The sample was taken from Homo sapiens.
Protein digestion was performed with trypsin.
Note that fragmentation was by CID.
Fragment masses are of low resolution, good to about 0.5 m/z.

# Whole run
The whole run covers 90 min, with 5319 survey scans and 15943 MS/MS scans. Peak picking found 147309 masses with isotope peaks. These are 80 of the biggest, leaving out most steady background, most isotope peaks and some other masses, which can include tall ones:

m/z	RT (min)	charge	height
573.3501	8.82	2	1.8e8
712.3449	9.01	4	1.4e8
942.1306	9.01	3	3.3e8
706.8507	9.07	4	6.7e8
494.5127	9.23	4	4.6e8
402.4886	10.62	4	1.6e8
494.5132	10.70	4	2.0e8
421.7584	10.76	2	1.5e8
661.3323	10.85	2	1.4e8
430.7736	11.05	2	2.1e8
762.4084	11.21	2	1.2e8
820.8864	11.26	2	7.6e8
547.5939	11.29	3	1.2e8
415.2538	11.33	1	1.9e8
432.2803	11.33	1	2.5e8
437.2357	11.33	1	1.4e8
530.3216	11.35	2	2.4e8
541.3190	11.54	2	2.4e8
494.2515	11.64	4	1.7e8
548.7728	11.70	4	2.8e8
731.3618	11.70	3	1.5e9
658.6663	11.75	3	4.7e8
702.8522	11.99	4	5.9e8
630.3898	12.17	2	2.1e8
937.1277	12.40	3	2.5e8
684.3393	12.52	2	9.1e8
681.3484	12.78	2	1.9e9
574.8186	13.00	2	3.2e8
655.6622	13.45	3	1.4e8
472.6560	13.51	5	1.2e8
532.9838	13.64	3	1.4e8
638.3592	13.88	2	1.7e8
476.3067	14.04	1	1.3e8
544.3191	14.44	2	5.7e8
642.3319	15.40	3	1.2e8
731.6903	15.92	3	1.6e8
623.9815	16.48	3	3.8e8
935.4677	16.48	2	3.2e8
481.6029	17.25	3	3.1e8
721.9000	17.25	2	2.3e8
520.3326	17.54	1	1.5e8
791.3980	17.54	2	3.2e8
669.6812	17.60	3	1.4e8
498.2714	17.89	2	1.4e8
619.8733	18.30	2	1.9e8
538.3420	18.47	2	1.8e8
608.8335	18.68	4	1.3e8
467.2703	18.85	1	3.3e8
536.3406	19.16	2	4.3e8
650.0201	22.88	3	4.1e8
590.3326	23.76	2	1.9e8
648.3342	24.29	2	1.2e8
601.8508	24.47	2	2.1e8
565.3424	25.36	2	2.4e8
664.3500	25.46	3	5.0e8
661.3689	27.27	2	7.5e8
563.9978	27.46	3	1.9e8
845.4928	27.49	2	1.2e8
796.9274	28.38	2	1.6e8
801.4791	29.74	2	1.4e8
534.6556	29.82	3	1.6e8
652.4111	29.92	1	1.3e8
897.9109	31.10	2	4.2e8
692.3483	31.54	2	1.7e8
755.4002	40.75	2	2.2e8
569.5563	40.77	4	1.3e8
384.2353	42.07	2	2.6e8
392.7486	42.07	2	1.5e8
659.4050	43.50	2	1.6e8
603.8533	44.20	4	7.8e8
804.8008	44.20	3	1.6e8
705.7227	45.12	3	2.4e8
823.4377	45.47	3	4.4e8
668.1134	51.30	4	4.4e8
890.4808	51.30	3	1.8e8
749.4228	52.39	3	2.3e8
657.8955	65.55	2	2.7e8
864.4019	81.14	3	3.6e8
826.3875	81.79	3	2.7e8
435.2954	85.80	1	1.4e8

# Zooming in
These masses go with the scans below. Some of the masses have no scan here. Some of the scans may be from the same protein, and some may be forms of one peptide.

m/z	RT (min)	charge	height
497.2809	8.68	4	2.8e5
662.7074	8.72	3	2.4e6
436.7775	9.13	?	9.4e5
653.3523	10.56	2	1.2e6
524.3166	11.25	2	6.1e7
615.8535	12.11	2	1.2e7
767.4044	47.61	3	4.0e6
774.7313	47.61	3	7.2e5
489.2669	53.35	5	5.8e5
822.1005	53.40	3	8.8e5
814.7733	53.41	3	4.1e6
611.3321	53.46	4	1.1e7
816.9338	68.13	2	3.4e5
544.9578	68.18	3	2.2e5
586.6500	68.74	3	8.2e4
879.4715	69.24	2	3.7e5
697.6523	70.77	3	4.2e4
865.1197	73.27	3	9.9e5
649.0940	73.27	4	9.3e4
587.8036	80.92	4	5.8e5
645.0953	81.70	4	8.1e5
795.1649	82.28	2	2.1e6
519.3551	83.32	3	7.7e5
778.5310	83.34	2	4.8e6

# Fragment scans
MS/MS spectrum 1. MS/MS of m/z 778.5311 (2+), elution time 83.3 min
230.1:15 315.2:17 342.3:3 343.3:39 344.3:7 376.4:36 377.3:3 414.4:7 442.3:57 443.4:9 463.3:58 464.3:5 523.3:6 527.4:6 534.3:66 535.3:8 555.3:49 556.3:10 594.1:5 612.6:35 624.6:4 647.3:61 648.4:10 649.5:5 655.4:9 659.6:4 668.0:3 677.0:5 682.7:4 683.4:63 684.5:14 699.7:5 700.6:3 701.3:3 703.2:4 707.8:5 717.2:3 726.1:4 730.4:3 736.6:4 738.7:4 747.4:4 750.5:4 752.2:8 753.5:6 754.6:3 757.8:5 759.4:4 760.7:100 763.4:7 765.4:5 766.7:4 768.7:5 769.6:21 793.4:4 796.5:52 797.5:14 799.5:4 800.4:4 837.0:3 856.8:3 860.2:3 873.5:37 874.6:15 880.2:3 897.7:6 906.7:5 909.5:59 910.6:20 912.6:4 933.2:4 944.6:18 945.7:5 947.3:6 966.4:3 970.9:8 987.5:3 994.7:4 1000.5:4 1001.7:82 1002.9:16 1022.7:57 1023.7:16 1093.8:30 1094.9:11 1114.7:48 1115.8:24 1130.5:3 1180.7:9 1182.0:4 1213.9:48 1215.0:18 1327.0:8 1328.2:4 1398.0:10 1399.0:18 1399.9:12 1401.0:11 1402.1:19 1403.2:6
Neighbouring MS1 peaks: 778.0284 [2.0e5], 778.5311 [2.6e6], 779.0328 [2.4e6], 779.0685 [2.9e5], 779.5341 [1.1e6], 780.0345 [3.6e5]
Rank 1: (tmt)-IVLGAILLASK(tmt) (high, 99%)
Fragment ions: 376.4 (y(1)), 463.3 (y(2)), 534.3 (y(3)), 647.3 (y(4)), 760.7 (y(5)), 873.5 (y(6)), 944.6 (y(7)), 1001.7 (y(8)), 1114.7 (y(9)), 1213.9 (y(10)), 343.3 (b(1)), 442.3 (b(2)), 555.3 (b(3)), 612.6 (b(4)), 683.4 (b(5)), 796.5 (b(6)), 909.5 (b(7)), 1022.7 (b(8)), 1093.8 (b(9)), 1180.7 (b(10)), 315.2 (a(1)), 414.4 (a(2)), 527.4 (a(3)), 769.6 (p-H2O^2), 377.3 (y(1) M+1), 443.4 (b(2) M+1), 464.3 (y(2) M+1), 535.3 (y(3) M+1), 556.3 (b(3) M+1), 648.4 (y(4) M+1), 684.5 (b(5) M+1), 797.5 (b(6) M+1), 874.6 (y(6) M+1), 910.6 (b(7) M+1), 945.7 (y(7) M+1), 1002.9 (y(8) M+1), 1023.7 (b(8) M+1), 1094.9 (b(9) M+1), 1115.8 (y(9) M+1), 1215.0 (y(10) M+1)

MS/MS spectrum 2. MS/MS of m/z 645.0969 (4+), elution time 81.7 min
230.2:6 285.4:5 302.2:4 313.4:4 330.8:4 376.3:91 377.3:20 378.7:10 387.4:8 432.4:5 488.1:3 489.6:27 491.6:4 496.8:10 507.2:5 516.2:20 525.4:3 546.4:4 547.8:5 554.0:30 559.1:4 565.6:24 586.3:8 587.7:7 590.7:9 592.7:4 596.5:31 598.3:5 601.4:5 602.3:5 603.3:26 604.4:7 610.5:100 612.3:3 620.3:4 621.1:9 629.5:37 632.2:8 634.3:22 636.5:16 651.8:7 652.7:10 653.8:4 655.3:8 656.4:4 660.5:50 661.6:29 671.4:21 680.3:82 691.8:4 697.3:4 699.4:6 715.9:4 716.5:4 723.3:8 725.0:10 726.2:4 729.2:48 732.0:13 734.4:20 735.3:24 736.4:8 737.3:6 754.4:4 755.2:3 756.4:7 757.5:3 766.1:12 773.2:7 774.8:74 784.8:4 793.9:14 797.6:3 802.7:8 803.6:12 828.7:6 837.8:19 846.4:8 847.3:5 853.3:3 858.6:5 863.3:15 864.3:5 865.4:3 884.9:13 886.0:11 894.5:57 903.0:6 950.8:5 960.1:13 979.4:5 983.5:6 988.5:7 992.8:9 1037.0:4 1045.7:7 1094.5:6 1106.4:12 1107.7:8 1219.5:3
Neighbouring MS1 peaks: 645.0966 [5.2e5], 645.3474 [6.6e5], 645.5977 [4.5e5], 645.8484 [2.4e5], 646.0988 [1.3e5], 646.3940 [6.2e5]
Rank 1: (tmt)-EDEMEENLTQVGSILGNLK(tmt) (fairly high, 90%)
Fragment ions: 376.3 (y(1)), 660.5 (y(4)), 516.2 (y(8)^2), 565.6 (y(9)^2), 629.5 (y(10)^2), 680.3 (y(11)^2), 603.3 (b(3)), 734.4 (b(4)), 863.3 (b(5)), 496.8 (b(6)^2), 1106.4 (b(7)), 554.0 (b(7)^2), 1219.5 (b(8)), 610.5 (b(8)^2), 725.0 (b(10)^2), 774.8 (b(11)^2), 903.0 (b(14)^2), 671.4 (y(11)-NH3^2 or y(11)-H2O^2), 793.9 (b(12)-H2O^2 or y(13)^2), 377.3 (y(1) M+1), 604.4 (b(3) M+1), 864.3 (b(5) M+1)

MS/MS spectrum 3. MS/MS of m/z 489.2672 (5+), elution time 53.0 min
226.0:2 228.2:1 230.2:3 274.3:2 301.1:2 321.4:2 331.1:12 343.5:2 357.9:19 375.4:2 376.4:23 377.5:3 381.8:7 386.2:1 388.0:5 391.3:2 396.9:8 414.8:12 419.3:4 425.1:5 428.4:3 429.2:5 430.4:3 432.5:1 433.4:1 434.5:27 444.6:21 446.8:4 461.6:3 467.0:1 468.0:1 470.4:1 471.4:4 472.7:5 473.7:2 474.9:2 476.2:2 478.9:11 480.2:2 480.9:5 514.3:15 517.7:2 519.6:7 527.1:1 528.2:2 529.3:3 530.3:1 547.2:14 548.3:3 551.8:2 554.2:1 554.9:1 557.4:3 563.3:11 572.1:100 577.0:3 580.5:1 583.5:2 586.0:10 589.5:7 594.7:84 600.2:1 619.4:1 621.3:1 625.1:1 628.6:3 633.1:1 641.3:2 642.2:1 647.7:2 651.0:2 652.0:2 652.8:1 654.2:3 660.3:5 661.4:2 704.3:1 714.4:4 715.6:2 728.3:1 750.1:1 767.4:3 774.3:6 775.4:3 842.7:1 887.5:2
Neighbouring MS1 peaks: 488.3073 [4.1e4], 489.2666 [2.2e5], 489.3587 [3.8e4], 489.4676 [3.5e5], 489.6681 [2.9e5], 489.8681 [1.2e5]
Rank 1: (tmt)-DMALNIGNEIDAQNPQIK(tmt) (high, 99%)
Fragment ions: 376.4 (y(1)), 714.4 (y(4)), 357.9 (y(4)^2), 414.8 (y(5)^2), 478.9 (y(6)^2), 514.3 (y(7)^2), 572.1 (y(8)^2), 547.2 (b(3)), 660.3 (b(4)), 774.3 (b(5)), 887.5 (b(6)), 594.7 (b(9)^2), 529.3 (b(3)-H2O), 377.5 (y(1) M+1), 530.3 (b(3)-H2O M+1), 548.3 (b(3) M+1), 661.4 (b(4) M+1), 715.6 (y(4) M+1), 775.4 (b(5) M+1)

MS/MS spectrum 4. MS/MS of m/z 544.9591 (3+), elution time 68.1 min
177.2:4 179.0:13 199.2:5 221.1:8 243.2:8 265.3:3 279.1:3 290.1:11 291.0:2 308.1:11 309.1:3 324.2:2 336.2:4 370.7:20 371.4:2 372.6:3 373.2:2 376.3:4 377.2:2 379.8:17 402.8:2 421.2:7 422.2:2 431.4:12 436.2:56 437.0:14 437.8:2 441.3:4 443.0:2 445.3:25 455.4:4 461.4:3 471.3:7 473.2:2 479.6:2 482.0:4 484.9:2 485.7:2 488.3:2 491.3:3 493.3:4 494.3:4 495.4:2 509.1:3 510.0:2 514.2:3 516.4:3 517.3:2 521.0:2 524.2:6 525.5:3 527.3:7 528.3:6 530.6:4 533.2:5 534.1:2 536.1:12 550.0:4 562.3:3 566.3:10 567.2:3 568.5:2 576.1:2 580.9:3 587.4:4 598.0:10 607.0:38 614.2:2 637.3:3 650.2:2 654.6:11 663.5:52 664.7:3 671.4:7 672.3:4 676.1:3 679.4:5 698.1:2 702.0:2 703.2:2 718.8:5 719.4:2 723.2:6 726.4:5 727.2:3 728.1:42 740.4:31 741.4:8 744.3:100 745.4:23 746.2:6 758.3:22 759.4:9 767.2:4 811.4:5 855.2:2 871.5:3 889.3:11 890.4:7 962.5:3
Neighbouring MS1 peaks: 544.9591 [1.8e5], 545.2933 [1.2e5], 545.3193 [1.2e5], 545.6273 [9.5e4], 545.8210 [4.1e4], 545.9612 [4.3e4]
Rank 1: (tmt)-VAAAESMPLLLEC(cam) (fairly high, 90%)
Fragment ions: 179.0 (y(1)), 308.1 (y(2)), 421.2 (y(3)), 744.3 (y(6)), 962.5 (y(8)), 471.3 (b(3)), 671.4 (b(5)), 758.3 (b(6)), 379.8 (b(6)^2), 889.3 (b(7)), 445.3 (b(7)^2), 607.0 (b(10)^2), 663.5 (b(11)^2), 728.1 (b(12)^2), 290.1 (y(2)-H2O), 740.4 (b(6)-H2O), 370.7 (b(6)-H2O^2), 436.2 (b(7)-H2O^2), 598.0 (b(10)-H2O^2), 654.6 (b(11)-H2O^2), 422.2 (y(3) M+1), 741.4 (b(6)-H2O M+1), 745.4 (y(6) M+1), 759.4 (b(6) M+1), 890.4 (b(7) M+1)

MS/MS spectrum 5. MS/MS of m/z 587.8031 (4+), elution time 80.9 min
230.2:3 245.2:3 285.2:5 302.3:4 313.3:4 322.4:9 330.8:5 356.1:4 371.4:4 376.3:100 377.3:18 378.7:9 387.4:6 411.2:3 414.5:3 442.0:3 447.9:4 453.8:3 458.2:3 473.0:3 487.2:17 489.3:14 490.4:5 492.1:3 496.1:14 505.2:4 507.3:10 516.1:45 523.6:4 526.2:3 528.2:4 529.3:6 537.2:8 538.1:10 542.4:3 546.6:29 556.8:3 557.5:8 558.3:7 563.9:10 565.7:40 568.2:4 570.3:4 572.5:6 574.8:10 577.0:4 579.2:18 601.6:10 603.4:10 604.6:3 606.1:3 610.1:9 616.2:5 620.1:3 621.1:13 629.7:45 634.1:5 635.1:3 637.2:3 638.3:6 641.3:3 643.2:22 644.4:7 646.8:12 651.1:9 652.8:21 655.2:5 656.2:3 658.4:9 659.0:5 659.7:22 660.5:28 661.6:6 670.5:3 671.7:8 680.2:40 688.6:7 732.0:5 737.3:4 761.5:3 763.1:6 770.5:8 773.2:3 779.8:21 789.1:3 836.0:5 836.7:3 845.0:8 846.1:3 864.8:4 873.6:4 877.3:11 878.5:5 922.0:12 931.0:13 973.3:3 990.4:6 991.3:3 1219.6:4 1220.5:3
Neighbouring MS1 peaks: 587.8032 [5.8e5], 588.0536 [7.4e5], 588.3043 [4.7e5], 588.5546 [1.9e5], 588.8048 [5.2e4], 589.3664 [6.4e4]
Relative to scan 2, this peptide measures about 229.18 Da lighter. Recurring here: scan 2's y(1), y(4), y(8)^2, y(9)^2, y(10)^2 and y(11)^2. Shifted by that mass, divided by the ion's charge: that scan's b(4) to 505.2, b(5) to 634.1, b(7) to 877.3, b(8) to 990.4, b(10)^2 to 610.1.
Rank 1: EDEMEENLTQVGSILGNLK(tmt) (high, 99%)
Fragment ions: 376.3 (y(1)), 489.3 (y(2)), 603.4 (y(3)), 660.5 (y(4)), 516.1 (y(8)^2), 565.7 (y(9)^2), 629.7 (y(10)^2), 680.2 (y(11)^2), 505.2 (b(4)), 634.1 (b(5)), 763.1 (b(6)), 877.3 (b(7)), 990.4 (b(8)), 546.6 (b(9)^2), 1219.6 (b(10)), 610.1 (b(10)^2), 659.7 (b(11)^2), 356.1 (b(3)-H2O), 616.2 (b(5)-H2O), 537.2 (b(9)-H2O^2), 487.2 (b(4)-H2O or y(7)^2), 377.3 (y(1) M+1), 490.4 (y(2) M+1), 661.6 (y(4) M+1), 878.5 (b(7) M+1), 991.3 (b(8) M+1), 1220.5 (b(10) M+1)

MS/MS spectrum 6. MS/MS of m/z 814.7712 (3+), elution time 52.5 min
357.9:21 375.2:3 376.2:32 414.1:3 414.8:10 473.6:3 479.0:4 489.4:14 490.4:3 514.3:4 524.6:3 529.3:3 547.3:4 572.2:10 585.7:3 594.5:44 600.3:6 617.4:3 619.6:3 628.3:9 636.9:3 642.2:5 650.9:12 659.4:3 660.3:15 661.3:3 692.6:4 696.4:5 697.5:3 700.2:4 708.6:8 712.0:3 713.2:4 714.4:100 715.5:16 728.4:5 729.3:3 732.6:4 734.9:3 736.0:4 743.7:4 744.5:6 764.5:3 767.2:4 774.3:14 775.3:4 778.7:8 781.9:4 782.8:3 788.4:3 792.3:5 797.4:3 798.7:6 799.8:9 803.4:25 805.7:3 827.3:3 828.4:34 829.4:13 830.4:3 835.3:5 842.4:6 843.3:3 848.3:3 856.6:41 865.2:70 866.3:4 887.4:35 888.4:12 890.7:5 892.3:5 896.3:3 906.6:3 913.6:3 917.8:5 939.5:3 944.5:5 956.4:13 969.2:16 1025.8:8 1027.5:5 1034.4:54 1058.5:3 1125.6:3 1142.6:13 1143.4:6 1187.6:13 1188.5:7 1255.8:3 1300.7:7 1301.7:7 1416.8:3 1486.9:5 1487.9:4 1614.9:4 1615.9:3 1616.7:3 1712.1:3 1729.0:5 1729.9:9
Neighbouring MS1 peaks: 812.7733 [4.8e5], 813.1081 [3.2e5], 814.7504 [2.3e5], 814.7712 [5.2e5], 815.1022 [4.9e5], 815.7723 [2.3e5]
Same neutral mass as scan 3, at another charge and at about the same time. Shared peaks include that scan's b(6), b(9)^2, y(1), y(4), y(4)^2, y(5)^2, y(7)^2 and y(8)^2.
Rank 1: (tmt)-DMALNIGNEIDAQNPQIK(tmt) (high, 99%)
Fragment ions: 376.2 (y(1)), 489.4 (y(2)), 617.4 (y(3)), 714.4 (y(4)), 357.9 (y(4)^2), 828.4 (y(5)), 414.8 (y(5)^2), 956.4 (y(6)), 1027.5 (y(7)), 514.3 (y(7)^2), 1142.6 (y(8)), 572.2 (y(8)^2), 1255.8 (y(9)), 628.3 (y(9)^2), 778.7 (y(12)^2), 547.3 (b(3)), 660.3 (b(4)), 774.3 (b(5)), 887.4 (b(6)), 944.5 (b(7)), 1058.5 (b(8)), 1187.6 (b(9)), 594.5 (b(9)^2), 1300.7 (b(10)), 650.9 (b(10)^2), 708.6 (b(11)^2), 1614.9 (b(13)), 865.2 (b(14)^2), 1034.4 (b(17)^2), 600.3 (y(3)-NH3), 696.4 (y(4)-H2O), 490.4 (y(2) M+1), 661.3 (b(4) M+1), 715.5 (y(4) M+1), 775.3 (b(5) M+1), 829.4 (y(5) M+1), 888.4 (b(6) M+1), 1188.5 (b(9) M+1), 1615.9 (b(13) M+1)

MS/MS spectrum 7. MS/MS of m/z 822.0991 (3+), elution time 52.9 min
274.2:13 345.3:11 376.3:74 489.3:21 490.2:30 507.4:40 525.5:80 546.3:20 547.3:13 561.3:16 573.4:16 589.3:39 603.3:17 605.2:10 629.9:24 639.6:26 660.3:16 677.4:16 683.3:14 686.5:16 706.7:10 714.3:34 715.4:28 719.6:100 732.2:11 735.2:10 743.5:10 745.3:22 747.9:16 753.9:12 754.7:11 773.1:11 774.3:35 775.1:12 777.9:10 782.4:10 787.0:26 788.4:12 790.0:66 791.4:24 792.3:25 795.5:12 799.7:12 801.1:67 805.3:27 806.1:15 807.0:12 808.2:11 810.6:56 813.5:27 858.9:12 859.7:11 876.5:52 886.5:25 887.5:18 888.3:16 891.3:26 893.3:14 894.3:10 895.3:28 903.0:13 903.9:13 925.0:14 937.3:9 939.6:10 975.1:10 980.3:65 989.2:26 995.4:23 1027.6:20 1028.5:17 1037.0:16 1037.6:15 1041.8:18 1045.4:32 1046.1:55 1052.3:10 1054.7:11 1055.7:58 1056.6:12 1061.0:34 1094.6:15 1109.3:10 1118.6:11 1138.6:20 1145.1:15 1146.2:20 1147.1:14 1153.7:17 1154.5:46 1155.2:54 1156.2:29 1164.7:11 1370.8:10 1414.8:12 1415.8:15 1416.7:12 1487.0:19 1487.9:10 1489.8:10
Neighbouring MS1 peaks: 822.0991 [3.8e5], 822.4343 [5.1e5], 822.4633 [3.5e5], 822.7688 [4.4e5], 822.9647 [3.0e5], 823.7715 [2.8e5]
Rank 1: unassigned

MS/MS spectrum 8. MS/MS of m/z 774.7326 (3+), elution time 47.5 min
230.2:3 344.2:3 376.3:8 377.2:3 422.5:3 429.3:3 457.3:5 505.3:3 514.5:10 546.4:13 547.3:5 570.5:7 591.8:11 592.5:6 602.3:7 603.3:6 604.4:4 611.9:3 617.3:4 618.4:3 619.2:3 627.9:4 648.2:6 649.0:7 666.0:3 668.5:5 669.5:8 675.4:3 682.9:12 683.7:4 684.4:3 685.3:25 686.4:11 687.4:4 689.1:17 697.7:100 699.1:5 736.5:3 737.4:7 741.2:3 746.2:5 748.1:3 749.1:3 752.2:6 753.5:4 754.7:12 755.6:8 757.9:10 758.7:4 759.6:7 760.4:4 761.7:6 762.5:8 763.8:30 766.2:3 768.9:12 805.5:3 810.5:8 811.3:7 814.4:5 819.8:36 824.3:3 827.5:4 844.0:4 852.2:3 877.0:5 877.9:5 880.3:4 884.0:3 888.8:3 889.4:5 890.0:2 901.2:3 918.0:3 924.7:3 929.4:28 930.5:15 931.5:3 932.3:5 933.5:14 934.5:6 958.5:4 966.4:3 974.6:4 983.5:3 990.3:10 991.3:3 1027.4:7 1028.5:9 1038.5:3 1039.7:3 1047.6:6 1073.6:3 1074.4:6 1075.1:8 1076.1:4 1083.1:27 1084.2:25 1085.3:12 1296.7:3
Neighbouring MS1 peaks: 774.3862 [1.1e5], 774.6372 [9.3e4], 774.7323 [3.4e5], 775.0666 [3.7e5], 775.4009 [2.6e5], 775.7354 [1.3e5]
Rank 1: no peptide assigned

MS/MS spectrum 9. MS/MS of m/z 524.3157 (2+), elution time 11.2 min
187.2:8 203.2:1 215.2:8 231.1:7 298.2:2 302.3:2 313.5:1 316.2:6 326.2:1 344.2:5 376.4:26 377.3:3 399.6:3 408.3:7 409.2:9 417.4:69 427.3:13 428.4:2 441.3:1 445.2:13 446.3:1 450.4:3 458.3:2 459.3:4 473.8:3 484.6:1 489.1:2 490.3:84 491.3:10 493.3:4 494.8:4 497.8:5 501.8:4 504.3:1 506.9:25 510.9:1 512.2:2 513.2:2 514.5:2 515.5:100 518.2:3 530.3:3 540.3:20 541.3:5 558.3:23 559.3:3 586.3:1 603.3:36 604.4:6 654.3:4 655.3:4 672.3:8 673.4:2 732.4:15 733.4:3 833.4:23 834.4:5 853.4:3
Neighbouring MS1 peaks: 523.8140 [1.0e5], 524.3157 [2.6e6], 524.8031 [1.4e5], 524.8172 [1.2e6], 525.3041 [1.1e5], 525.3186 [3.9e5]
Rank 1: TLTELNK(tmt) (high, 99%)
Fragment ions: 376.4 (y(1)), 490.3 (y(2)), 603.3 (y(3)), 732.4 (y(4)), 833.4 (y(5)), 417.4 (y(5)^2), 473.8 (y(6)^2), 215.2 (b(2)), 316.2 (b(3)), 445.2 (b(4)), 558.3 (b(5)), 672.3 (b(6)), 298.2 (b(3)-H2O), 427.3 (b(4)-H2O), 540.3 (b(5)-H2O), 654.3 (b(6)-H2O), 187.2 (a(2)), 530.3 (a(5)), 515.5 (p-H2O^2), 377.3 (y(1) M+1), 428.4 (b(4)-H2O M+1), 446.3 (b(4) M+1), 491.3 (y(2) M+1), 541.3 (b(5)-H2O M+1), 559.3 (b(5) M+1), 604.4 (y(3) M+1), 673.4 (b(6) M+1), 733.4 (y(4) M+1), 834.4 (y(5) M+1)

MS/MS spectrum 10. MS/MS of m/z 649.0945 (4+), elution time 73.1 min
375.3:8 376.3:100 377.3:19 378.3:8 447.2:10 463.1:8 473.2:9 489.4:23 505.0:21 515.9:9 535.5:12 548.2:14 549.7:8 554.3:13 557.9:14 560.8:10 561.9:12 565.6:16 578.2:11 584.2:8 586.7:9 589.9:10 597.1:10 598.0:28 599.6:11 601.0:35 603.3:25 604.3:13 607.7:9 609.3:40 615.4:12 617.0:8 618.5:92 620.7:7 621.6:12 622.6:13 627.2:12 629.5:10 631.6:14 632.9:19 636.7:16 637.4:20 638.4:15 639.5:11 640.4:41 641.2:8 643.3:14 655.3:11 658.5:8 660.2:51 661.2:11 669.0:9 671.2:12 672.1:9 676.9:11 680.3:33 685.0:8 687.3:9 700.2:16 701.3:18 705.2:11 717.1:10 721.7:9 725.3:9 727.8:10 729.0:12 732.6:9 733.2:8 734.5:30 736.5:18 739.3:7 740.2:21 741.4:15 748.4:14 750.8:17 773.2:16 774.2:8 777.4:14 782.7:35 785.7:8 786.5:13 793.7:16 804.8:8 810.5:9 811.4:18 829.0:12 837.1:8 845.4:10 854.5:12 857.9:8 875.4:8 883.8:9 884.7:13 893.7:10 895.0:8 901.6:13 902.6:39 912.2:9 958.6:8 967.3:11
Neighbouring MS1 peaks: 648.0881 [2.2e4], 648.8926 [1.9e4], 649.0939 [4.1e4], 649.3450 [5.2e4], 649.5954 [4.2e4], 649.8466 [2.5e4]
Compared with scan 2, the neutral mass is about 15.99 Da heavier. Shared peaks include that scan's y(1), y(9)^2, y(10)^2 and y(11)^2. Moved by the same mass, divided by the ion's charge: scan 2's b(8)^2 to 618.5, b(11)^2 to 782.7.
Rank 1: (tmt)-EDEM(ox)EENLTQVGSILGNLK(tmt) (high, 99%)
Fragment ions: 376.3 (y(1)), 489.4 (y(2)), 565.6 (y(9)^2), 629.5 (y(10)^2), 680.3 (y(11)^2), 736.5 (y(12)^2), 793.7 (y(13)^2), 618.5 (b(8)^2), 669.0 (b(9)^2), 782.7 (b(11)^2), 854.5 (b(13)^2), 958.6 (b(15)-H2O^2), 603.3 (b(3) or y(3)), 660.2 (y(4) or b(9)-H2O^2), 377.3 (y(1) M+1)

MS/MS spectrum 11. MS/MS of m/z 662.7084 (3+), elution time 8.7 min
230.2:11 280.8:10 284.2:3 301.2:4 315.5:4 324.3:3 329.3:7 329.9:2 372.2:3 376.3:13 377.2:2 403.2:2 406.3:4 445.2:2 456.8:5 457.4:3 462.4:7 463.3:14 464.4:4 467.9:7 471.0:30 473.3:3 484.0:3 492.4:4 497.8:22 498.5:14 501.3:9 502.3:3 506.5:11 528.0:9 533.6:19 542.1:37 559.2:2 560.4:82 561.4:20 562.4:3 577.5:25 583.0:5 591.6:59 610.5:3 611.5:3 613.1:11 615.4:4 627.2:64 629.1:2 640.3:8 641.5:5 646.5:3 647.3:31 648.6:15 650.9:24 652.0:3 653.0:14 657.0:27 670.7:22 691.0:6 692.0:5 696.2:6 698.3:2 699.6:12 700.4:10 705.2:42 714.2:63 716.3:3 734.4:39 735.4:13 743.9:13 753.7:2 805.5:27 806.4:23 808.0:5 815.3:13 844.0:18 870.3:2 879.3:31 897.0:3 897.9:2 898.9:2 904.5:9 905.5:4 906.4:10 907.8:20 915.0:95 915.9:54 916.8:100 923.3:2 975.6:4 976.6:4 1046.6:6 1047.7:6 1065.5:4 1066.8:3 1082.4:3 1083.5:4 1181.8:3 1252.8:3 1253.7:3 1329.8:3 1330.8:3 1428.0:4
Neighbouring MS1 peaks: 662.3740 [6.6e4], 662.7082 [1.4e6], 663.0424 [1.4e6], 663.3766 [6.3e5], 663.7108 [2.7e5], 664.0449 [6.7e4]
Rank 1: (tmt)-AAERPGEAAVASSPSK(tmt) (high, 99%)
Fragment ions: 376.3 (y(1)), 463.3 (y(2)), 560.4 (y(3)), 280.8 (y(3)^2), 647.3 (y(4)), 734.4 (y(5)), 805.5 (y(6)), 403.2 (y(6)^2), 904.5 (y(7)), 975.6 (y(8)), 1046.6 (y(9)), 1329.8 (y(12)), 743.9 (y(13)^2), 808.0 (y(14)^2), 844.0 (y(15)^2), 301.2 (b(1)), 372.2 (b(2)), 501.3 (b(3)), 329.3 (b(4)^2), 406.3 (b(6)^2), 471.0 (b(7)^2), 506.5 (b(8)^2), 542.1 (b(9)^2), 1181.8 (b(10)), 591.6 (b(10)^2), 1252.8 (b(11)), 627.2 (b(11)^2), 670.7 (b(12)^2), 714.2 (b(13)^2), 640.3 (b(4)-NH3), 1065.5 (b(9)-NH3), 473.3 (a(3)), 377.2 (y(1) M+1), 464.4 (y(2) M+1), 502.3 (b(3) M+1), 561.4 (y(3) M+1), 735.4 (y(5) M+1), 905.5 (y(7) M+1), 1253.7 (b(11) M+1), 1330.8 (y(12) M+1)

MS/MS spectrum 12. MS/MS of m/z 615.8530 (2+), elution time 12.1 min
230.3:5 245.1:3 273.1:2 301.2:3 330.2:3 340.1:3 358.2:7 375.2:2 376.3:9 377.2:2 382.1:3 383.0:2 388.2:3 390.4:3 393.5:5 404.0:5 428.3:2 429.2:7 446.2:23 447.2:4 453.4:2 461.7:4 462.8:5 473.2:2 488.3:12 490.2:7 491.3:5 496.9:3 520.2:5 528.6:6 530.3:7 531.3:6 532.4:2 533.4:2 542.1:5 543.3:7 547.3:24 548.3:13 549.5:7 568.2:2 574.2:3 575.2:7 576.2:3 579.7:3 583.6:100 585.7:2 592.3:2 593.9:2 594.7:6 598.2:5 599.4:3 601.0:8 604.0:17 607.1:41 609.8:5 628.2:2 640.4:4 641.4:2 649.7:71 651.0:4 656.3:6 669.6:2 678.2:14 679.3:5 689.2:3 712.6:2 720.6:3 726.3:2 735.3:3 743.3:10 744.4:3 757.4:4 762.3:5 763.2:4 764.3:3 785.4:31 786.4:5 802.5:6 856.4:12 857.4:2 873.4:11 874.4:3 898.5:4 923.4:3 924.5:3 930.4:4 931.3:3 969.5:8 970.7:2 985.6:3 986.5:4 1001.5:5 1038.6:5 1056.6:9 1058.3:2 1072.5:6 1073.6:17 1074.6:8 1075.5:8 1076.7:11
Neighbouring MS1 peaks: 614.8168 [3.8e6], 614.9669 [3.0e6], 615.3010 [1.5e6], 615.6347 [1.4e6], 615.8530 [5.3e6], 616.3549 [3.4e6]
Rank 1: (tmt)-AQNLEAISR (fairly high, 90%)
Fragment ions: 375.2 (y(3)), 446.2 (y(4)), 802.5 (y(7)), 930.4 (y(8)), 301.2 (b(1)), 543.3 (b(3)), 656.3 (b(4)), 785.4 (b(5)), 856.4 (b(6)), 969.5 (b(7)), 1056.6 (b(8)), 245.1 (y(2)-NH3), 1038.6 (b(8)-H2O), 607.1 (p-H2O^2), 447.2 (y(4) M+1), 786.4 (b(5) M+1), 857.4 (b(6) M+1), 931.3 (y(8) M+1), 970.7 (b(7) M+1)

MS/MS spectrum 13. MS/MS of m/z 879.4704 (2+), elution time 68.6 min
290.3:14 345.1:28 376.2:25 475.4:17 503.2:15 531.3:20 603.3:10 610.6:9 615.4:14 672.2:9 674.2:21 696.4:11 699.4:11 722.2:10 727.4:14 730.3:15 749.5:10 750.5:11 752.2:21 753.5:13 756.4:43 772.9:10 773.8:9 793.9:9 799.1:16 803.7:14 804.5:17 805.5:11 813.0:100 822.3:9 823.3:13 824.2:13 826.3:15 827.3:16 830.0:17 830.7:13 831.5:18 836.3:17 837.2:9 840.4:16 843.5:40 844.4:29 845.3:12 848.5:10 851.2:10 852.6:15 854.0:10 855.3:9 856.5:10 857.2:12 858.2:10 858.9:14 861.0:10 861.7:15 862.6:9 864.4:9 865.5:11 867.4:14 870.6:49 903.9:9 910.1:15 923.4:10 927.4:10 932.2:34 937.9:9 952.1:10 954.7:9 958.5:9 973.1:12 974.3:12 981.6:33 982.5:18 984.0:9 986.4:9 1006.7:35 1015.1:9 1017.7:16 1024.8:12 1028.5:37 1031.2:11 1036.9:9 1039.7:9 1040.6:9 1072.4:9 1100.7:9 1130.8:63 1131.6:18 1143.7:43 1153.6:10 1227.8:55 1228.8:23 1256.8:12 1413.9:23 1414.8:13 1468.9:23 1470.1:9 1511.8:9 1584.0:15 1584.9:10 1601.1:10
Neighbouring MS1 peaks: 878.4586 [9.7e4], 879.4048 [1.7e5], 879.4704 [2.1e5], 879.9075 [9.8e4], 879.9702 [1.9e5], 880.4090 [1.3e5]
Rank 1: (tmt)-DWPVVTLIAEDDR (high, 99%)
Fragment ions: 290.3 (y(2)), 831.5 (y(7)), 932.2 (y(8)), 1130.8 (y(10)), 1227.8 (y(11)), 1413.9 (y(12)), 345.1 (b(1)), 531.3 (b(2)), 727.4 (b(4)), 1040.6 (b(7)), 1153.6 (b(8)), 1468.9 (b(11)), 1584.0 (b(12)), 699.4 (a(4)), 870.6 (p-H2O^2), 1131.6 (y(10) M+1), 1228.8 (y(11) M+1), 1414.8 (y(12) M+1), 1470.1 (b(11) M+1), 1584.9 (b(12) M+1)

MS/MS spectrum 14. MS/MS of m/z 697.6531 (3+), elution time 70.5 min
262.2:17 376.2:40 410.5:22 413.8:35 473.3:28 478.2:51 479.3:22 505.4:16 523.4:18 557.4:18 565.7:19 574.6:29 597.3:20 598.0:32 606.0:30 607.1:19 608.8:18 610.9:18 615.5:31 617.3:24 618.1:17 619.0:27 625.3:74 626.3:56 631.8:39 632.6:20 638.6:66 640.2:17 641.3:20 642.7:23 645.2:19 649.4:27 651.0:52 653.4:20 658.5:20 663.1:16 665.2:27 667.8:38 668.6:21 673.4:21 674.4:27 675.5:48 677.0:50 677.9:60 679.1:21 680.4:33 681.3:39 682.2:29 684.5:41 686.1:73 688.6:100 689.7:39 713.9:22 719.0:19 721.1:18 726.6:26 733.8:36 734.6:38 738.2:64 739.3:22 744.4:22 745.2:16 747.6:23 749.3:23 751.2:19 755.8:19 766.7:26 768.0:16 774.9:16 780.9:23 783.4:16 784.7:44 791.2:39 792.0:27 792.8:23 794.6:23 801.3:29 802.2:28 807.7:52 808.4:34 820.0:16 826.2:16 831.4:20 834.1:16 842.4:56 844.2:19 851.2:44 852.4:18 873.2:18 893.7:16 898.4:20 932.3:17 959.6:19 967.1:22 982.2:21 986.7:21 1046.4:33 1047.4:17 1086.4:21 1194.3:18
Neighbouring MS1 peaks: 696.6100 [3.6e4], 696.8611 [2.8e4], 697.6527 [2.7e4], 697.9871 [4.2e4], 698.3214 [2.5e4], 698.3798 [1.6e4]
Rank 1: (tmt)-IWDDGDDFC(cam)IFSESR (medium, 65%)
Fragment ions: 262.2 (y(2)), 478.2 (y(4)), 625.3 (y(5)), 738.2 (y(6)), 898.4 (y(7)), 523.4 (y(8)^2), 638.6 (y(10)^2), 1046.4 (b(7)), 597.3 (b(8)^2), 733.8 (b(10)^2), 807.7 (b(11)^2), 851.2 (b(12)^2), 479.3 (y(4) M+1), 739.3 (y(6) M+1), 1047.4 (b(7) M+1)

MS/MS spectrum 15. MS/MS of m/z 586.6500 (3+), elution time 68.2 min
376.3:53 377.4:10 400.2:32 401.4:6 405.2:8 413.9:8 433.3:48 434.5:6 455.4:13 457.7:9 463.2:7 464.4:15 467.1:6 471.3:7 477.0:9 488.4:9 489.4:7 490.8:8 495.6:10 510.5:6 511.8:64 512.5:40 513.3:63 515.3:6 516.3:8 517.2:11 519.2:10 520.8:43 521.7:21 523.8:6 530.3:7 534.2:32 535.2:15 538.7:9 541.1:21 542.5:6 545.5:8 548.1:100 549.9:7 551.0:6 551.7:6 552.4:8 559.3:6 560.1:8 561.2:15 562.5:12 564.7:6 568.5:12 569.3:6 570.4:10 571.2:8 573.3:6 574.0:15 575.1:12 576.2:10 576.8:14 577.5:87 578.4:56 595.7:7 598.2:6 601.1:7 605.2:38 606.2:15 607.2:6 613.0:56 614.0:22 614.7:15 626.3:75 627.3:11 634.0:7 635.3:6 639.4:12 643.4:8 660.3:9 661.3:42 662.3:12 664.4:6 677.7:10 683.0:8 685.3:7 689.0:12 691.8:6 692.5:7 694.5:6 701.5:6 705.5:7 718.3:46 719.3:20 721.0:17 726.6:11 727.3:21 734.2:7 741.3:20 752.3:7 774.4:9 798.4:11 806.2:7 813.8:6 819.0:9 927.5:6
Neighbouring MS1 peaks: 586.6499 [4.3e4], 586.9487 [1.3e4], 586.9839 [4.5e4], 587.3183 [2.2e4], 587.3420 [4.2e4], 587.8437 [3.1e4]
Rank 1: (tmt)-DWPVVTLIAEDDR (fairly high, 90%)
Fragment ions: 405.2 (y(3)), 534.2 (y(4)), 605.2 (y(5)), 718.3 (y(6)), 516.3 (y(9)^2), 727.3 (b(4)), 927.5 (b(6)), 464.4 (b(6)^2), 520.8 (b(7)^2), 577.5 (b(8)^2), 613.0 (b(9)^2), 511.8 (b(7)-H2O^2), 535.2 (y(4) M+1), 606.2 (y(5) M+1), 719.3 (y(6) M+1)

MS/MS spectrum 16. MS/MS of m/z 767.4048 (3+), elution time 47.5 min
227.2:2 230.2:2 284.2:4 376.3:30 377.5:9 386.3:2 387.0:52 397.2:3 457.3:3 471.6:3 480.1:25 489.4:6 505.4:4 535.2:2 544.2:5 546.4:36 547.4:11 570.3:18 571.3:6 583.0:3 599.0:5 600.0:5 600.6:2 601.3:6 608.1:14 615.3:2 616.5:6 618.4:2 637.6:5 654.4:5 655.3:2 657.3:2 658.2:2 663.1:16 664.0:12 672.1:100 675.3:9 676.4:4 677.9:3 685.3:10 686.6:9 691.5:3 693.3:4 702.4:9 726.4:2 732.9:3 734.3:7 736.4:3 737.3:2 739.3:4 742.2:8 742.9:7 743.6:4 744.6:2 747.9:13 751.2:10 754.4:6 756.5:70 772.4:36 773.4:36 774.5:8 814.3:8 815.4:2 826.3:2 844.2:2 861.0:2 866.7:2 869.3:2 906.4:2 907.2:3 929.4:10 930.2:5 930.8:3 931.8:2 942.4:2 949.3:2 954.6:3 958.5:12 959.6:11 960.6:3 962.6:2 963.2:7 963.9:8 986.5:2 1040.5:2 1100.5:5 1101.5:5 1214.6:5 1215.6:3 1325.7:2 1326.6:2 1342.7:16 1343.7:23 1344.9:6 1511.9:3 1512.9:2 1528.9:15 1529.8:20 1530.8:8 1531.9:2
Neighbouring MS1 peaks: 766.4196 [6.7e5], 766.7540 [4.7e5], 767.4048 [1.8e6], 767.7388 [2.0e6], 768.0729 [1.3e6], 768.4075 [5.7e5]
Rank 1: (tmt)-NLIDEDGNNQWPEGLK(tmt) (high, 99%)
Fragment ions: 376.3 (y(1)), 489.4 (y(2)), 546.4 (y(3)), 675.3 (y(4)), 772.4 (y(5)), 387.0 (y(5)^2), 958.5 (y(6)), 480.1 (y(6)^2), 457.3 (b(2)), 570.3 (b(3)), 685.3 (b(4)), 814.3 (b(5)), 929.4 (b(6)), 986.5 (b(7)), 1100.5 (b(8)), 1214.6 (b(9)), 608.1 (b(9)^2), 1342.7 (b(10)), 672.1 (b(10)^2), 906.4 (b(14)^2), 754.4 (y(5)-H2O), 377.5 (y(1) M+1), 547.4 (y(3) M+1), 571.3 (b(3) M+1), 676.4 (y(4) M+1), 815.4 (b(5) M+1), 930.2 (b(6) M+1), 1215.6 (b(9) M+1)

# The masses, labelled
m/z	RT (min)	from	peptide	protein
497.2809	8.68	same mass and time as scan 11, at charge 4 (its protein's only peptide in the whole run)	(tmt)-AAERPGEAAVASSPSK(tmt)	MARCKS (rests on one peptide)
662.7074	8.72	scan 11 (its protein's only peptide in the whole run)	(tmt)-AAERPGEAAVASSPSK(tmt)	MARCKS (rests on one peptide)
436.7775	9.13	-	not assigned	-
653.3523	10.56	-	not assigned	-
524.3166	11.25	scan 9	TLTELNK(tmt)	SNAP23
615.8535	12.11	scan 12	(tmt)-AQNLEAISR	CCNYL1
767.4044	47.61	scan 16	(tmt)-NLIDEDGNNQWPEGLK(tmt)	IPO5
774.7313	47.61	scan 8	not assigned	-
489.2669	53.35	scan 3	(tmt)-DMALNIGNEIDAQNPQIK(tmt)	SNAP23
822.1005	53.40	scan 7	not assigned	-
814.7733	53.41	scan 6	(tmt)-DMALNIGNEIDAQNPQIK(tmt)	SNAP23
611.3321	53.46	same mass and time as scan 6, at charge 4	(tmt)-DMALNIGNEIDAQNPQIK(tmt)	SNAP23
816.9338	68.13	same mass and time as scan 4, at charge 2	(tmt)-VAAAESMPLLLEC(cam)	IPO5
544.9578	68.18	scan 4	(tmt)-VAAAESMPLLLEC(cam)	IPO5
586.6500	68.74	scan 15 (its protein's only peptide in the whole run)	(tmt)-DWPVVTLIAEDDR	OTULIN (rests on one peptide)
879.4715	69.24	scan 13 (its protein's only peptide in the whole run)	(tmt)-DWPVVTLIAEDDR	OTULIN (rests on one peptide)
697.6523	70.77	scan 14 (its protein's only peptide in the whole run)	(tmt)-IWDDGDDFC(cam)IFSESR (uncertain)	DHX57, if the peptide is right (rests on one peptide)
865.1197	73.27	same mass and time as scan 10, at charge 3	(tmt)-EDEM(ox)EENLTQVGSILGNLK(tmt)	SNAP23
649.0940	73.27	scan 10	(tmt)-EDEM(ox)EENLTQVGSILGNLK(tmt)	SNAP23
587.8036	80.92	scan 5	EDEMEENLTQVGSILGNLK(tmt)	SNAP23
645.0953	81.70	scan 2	(tmt)-EDEMEENLTQVGSILGNLK(tmt)	SNAP23
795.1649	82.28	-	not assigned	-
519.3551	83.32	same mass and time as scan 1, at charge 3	(tmt)-IVLGAILLASK(tmt)	CCNYL1 (or a close relative)
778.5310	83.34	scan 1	(tmt)-IVLGAILLASK(tmt)	CCNYL1 (or a close relative)

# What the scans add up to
- Scans 1 and 12: 2 peptides of Cyclin-Y-like protein 1 (CCNYL1, Q8N7R7). These scans cover residues 235-245 and 319-327 of its 359 residues. 1 of the peptides could also come from a close relative.
- Scans 2, 3, 5, 6, 9 and 10: 3 peptides of Synaptosomal-associated protein 23 (SNAP23, O00161). These scans cover residues 72-78 and 149-185 of its 211 residues.
- Scans 4 and 16: 2 peptides of Importin-5 (IPO5, O00410). These scans cover residues 119-134 and 721-733 of its 1097 residues.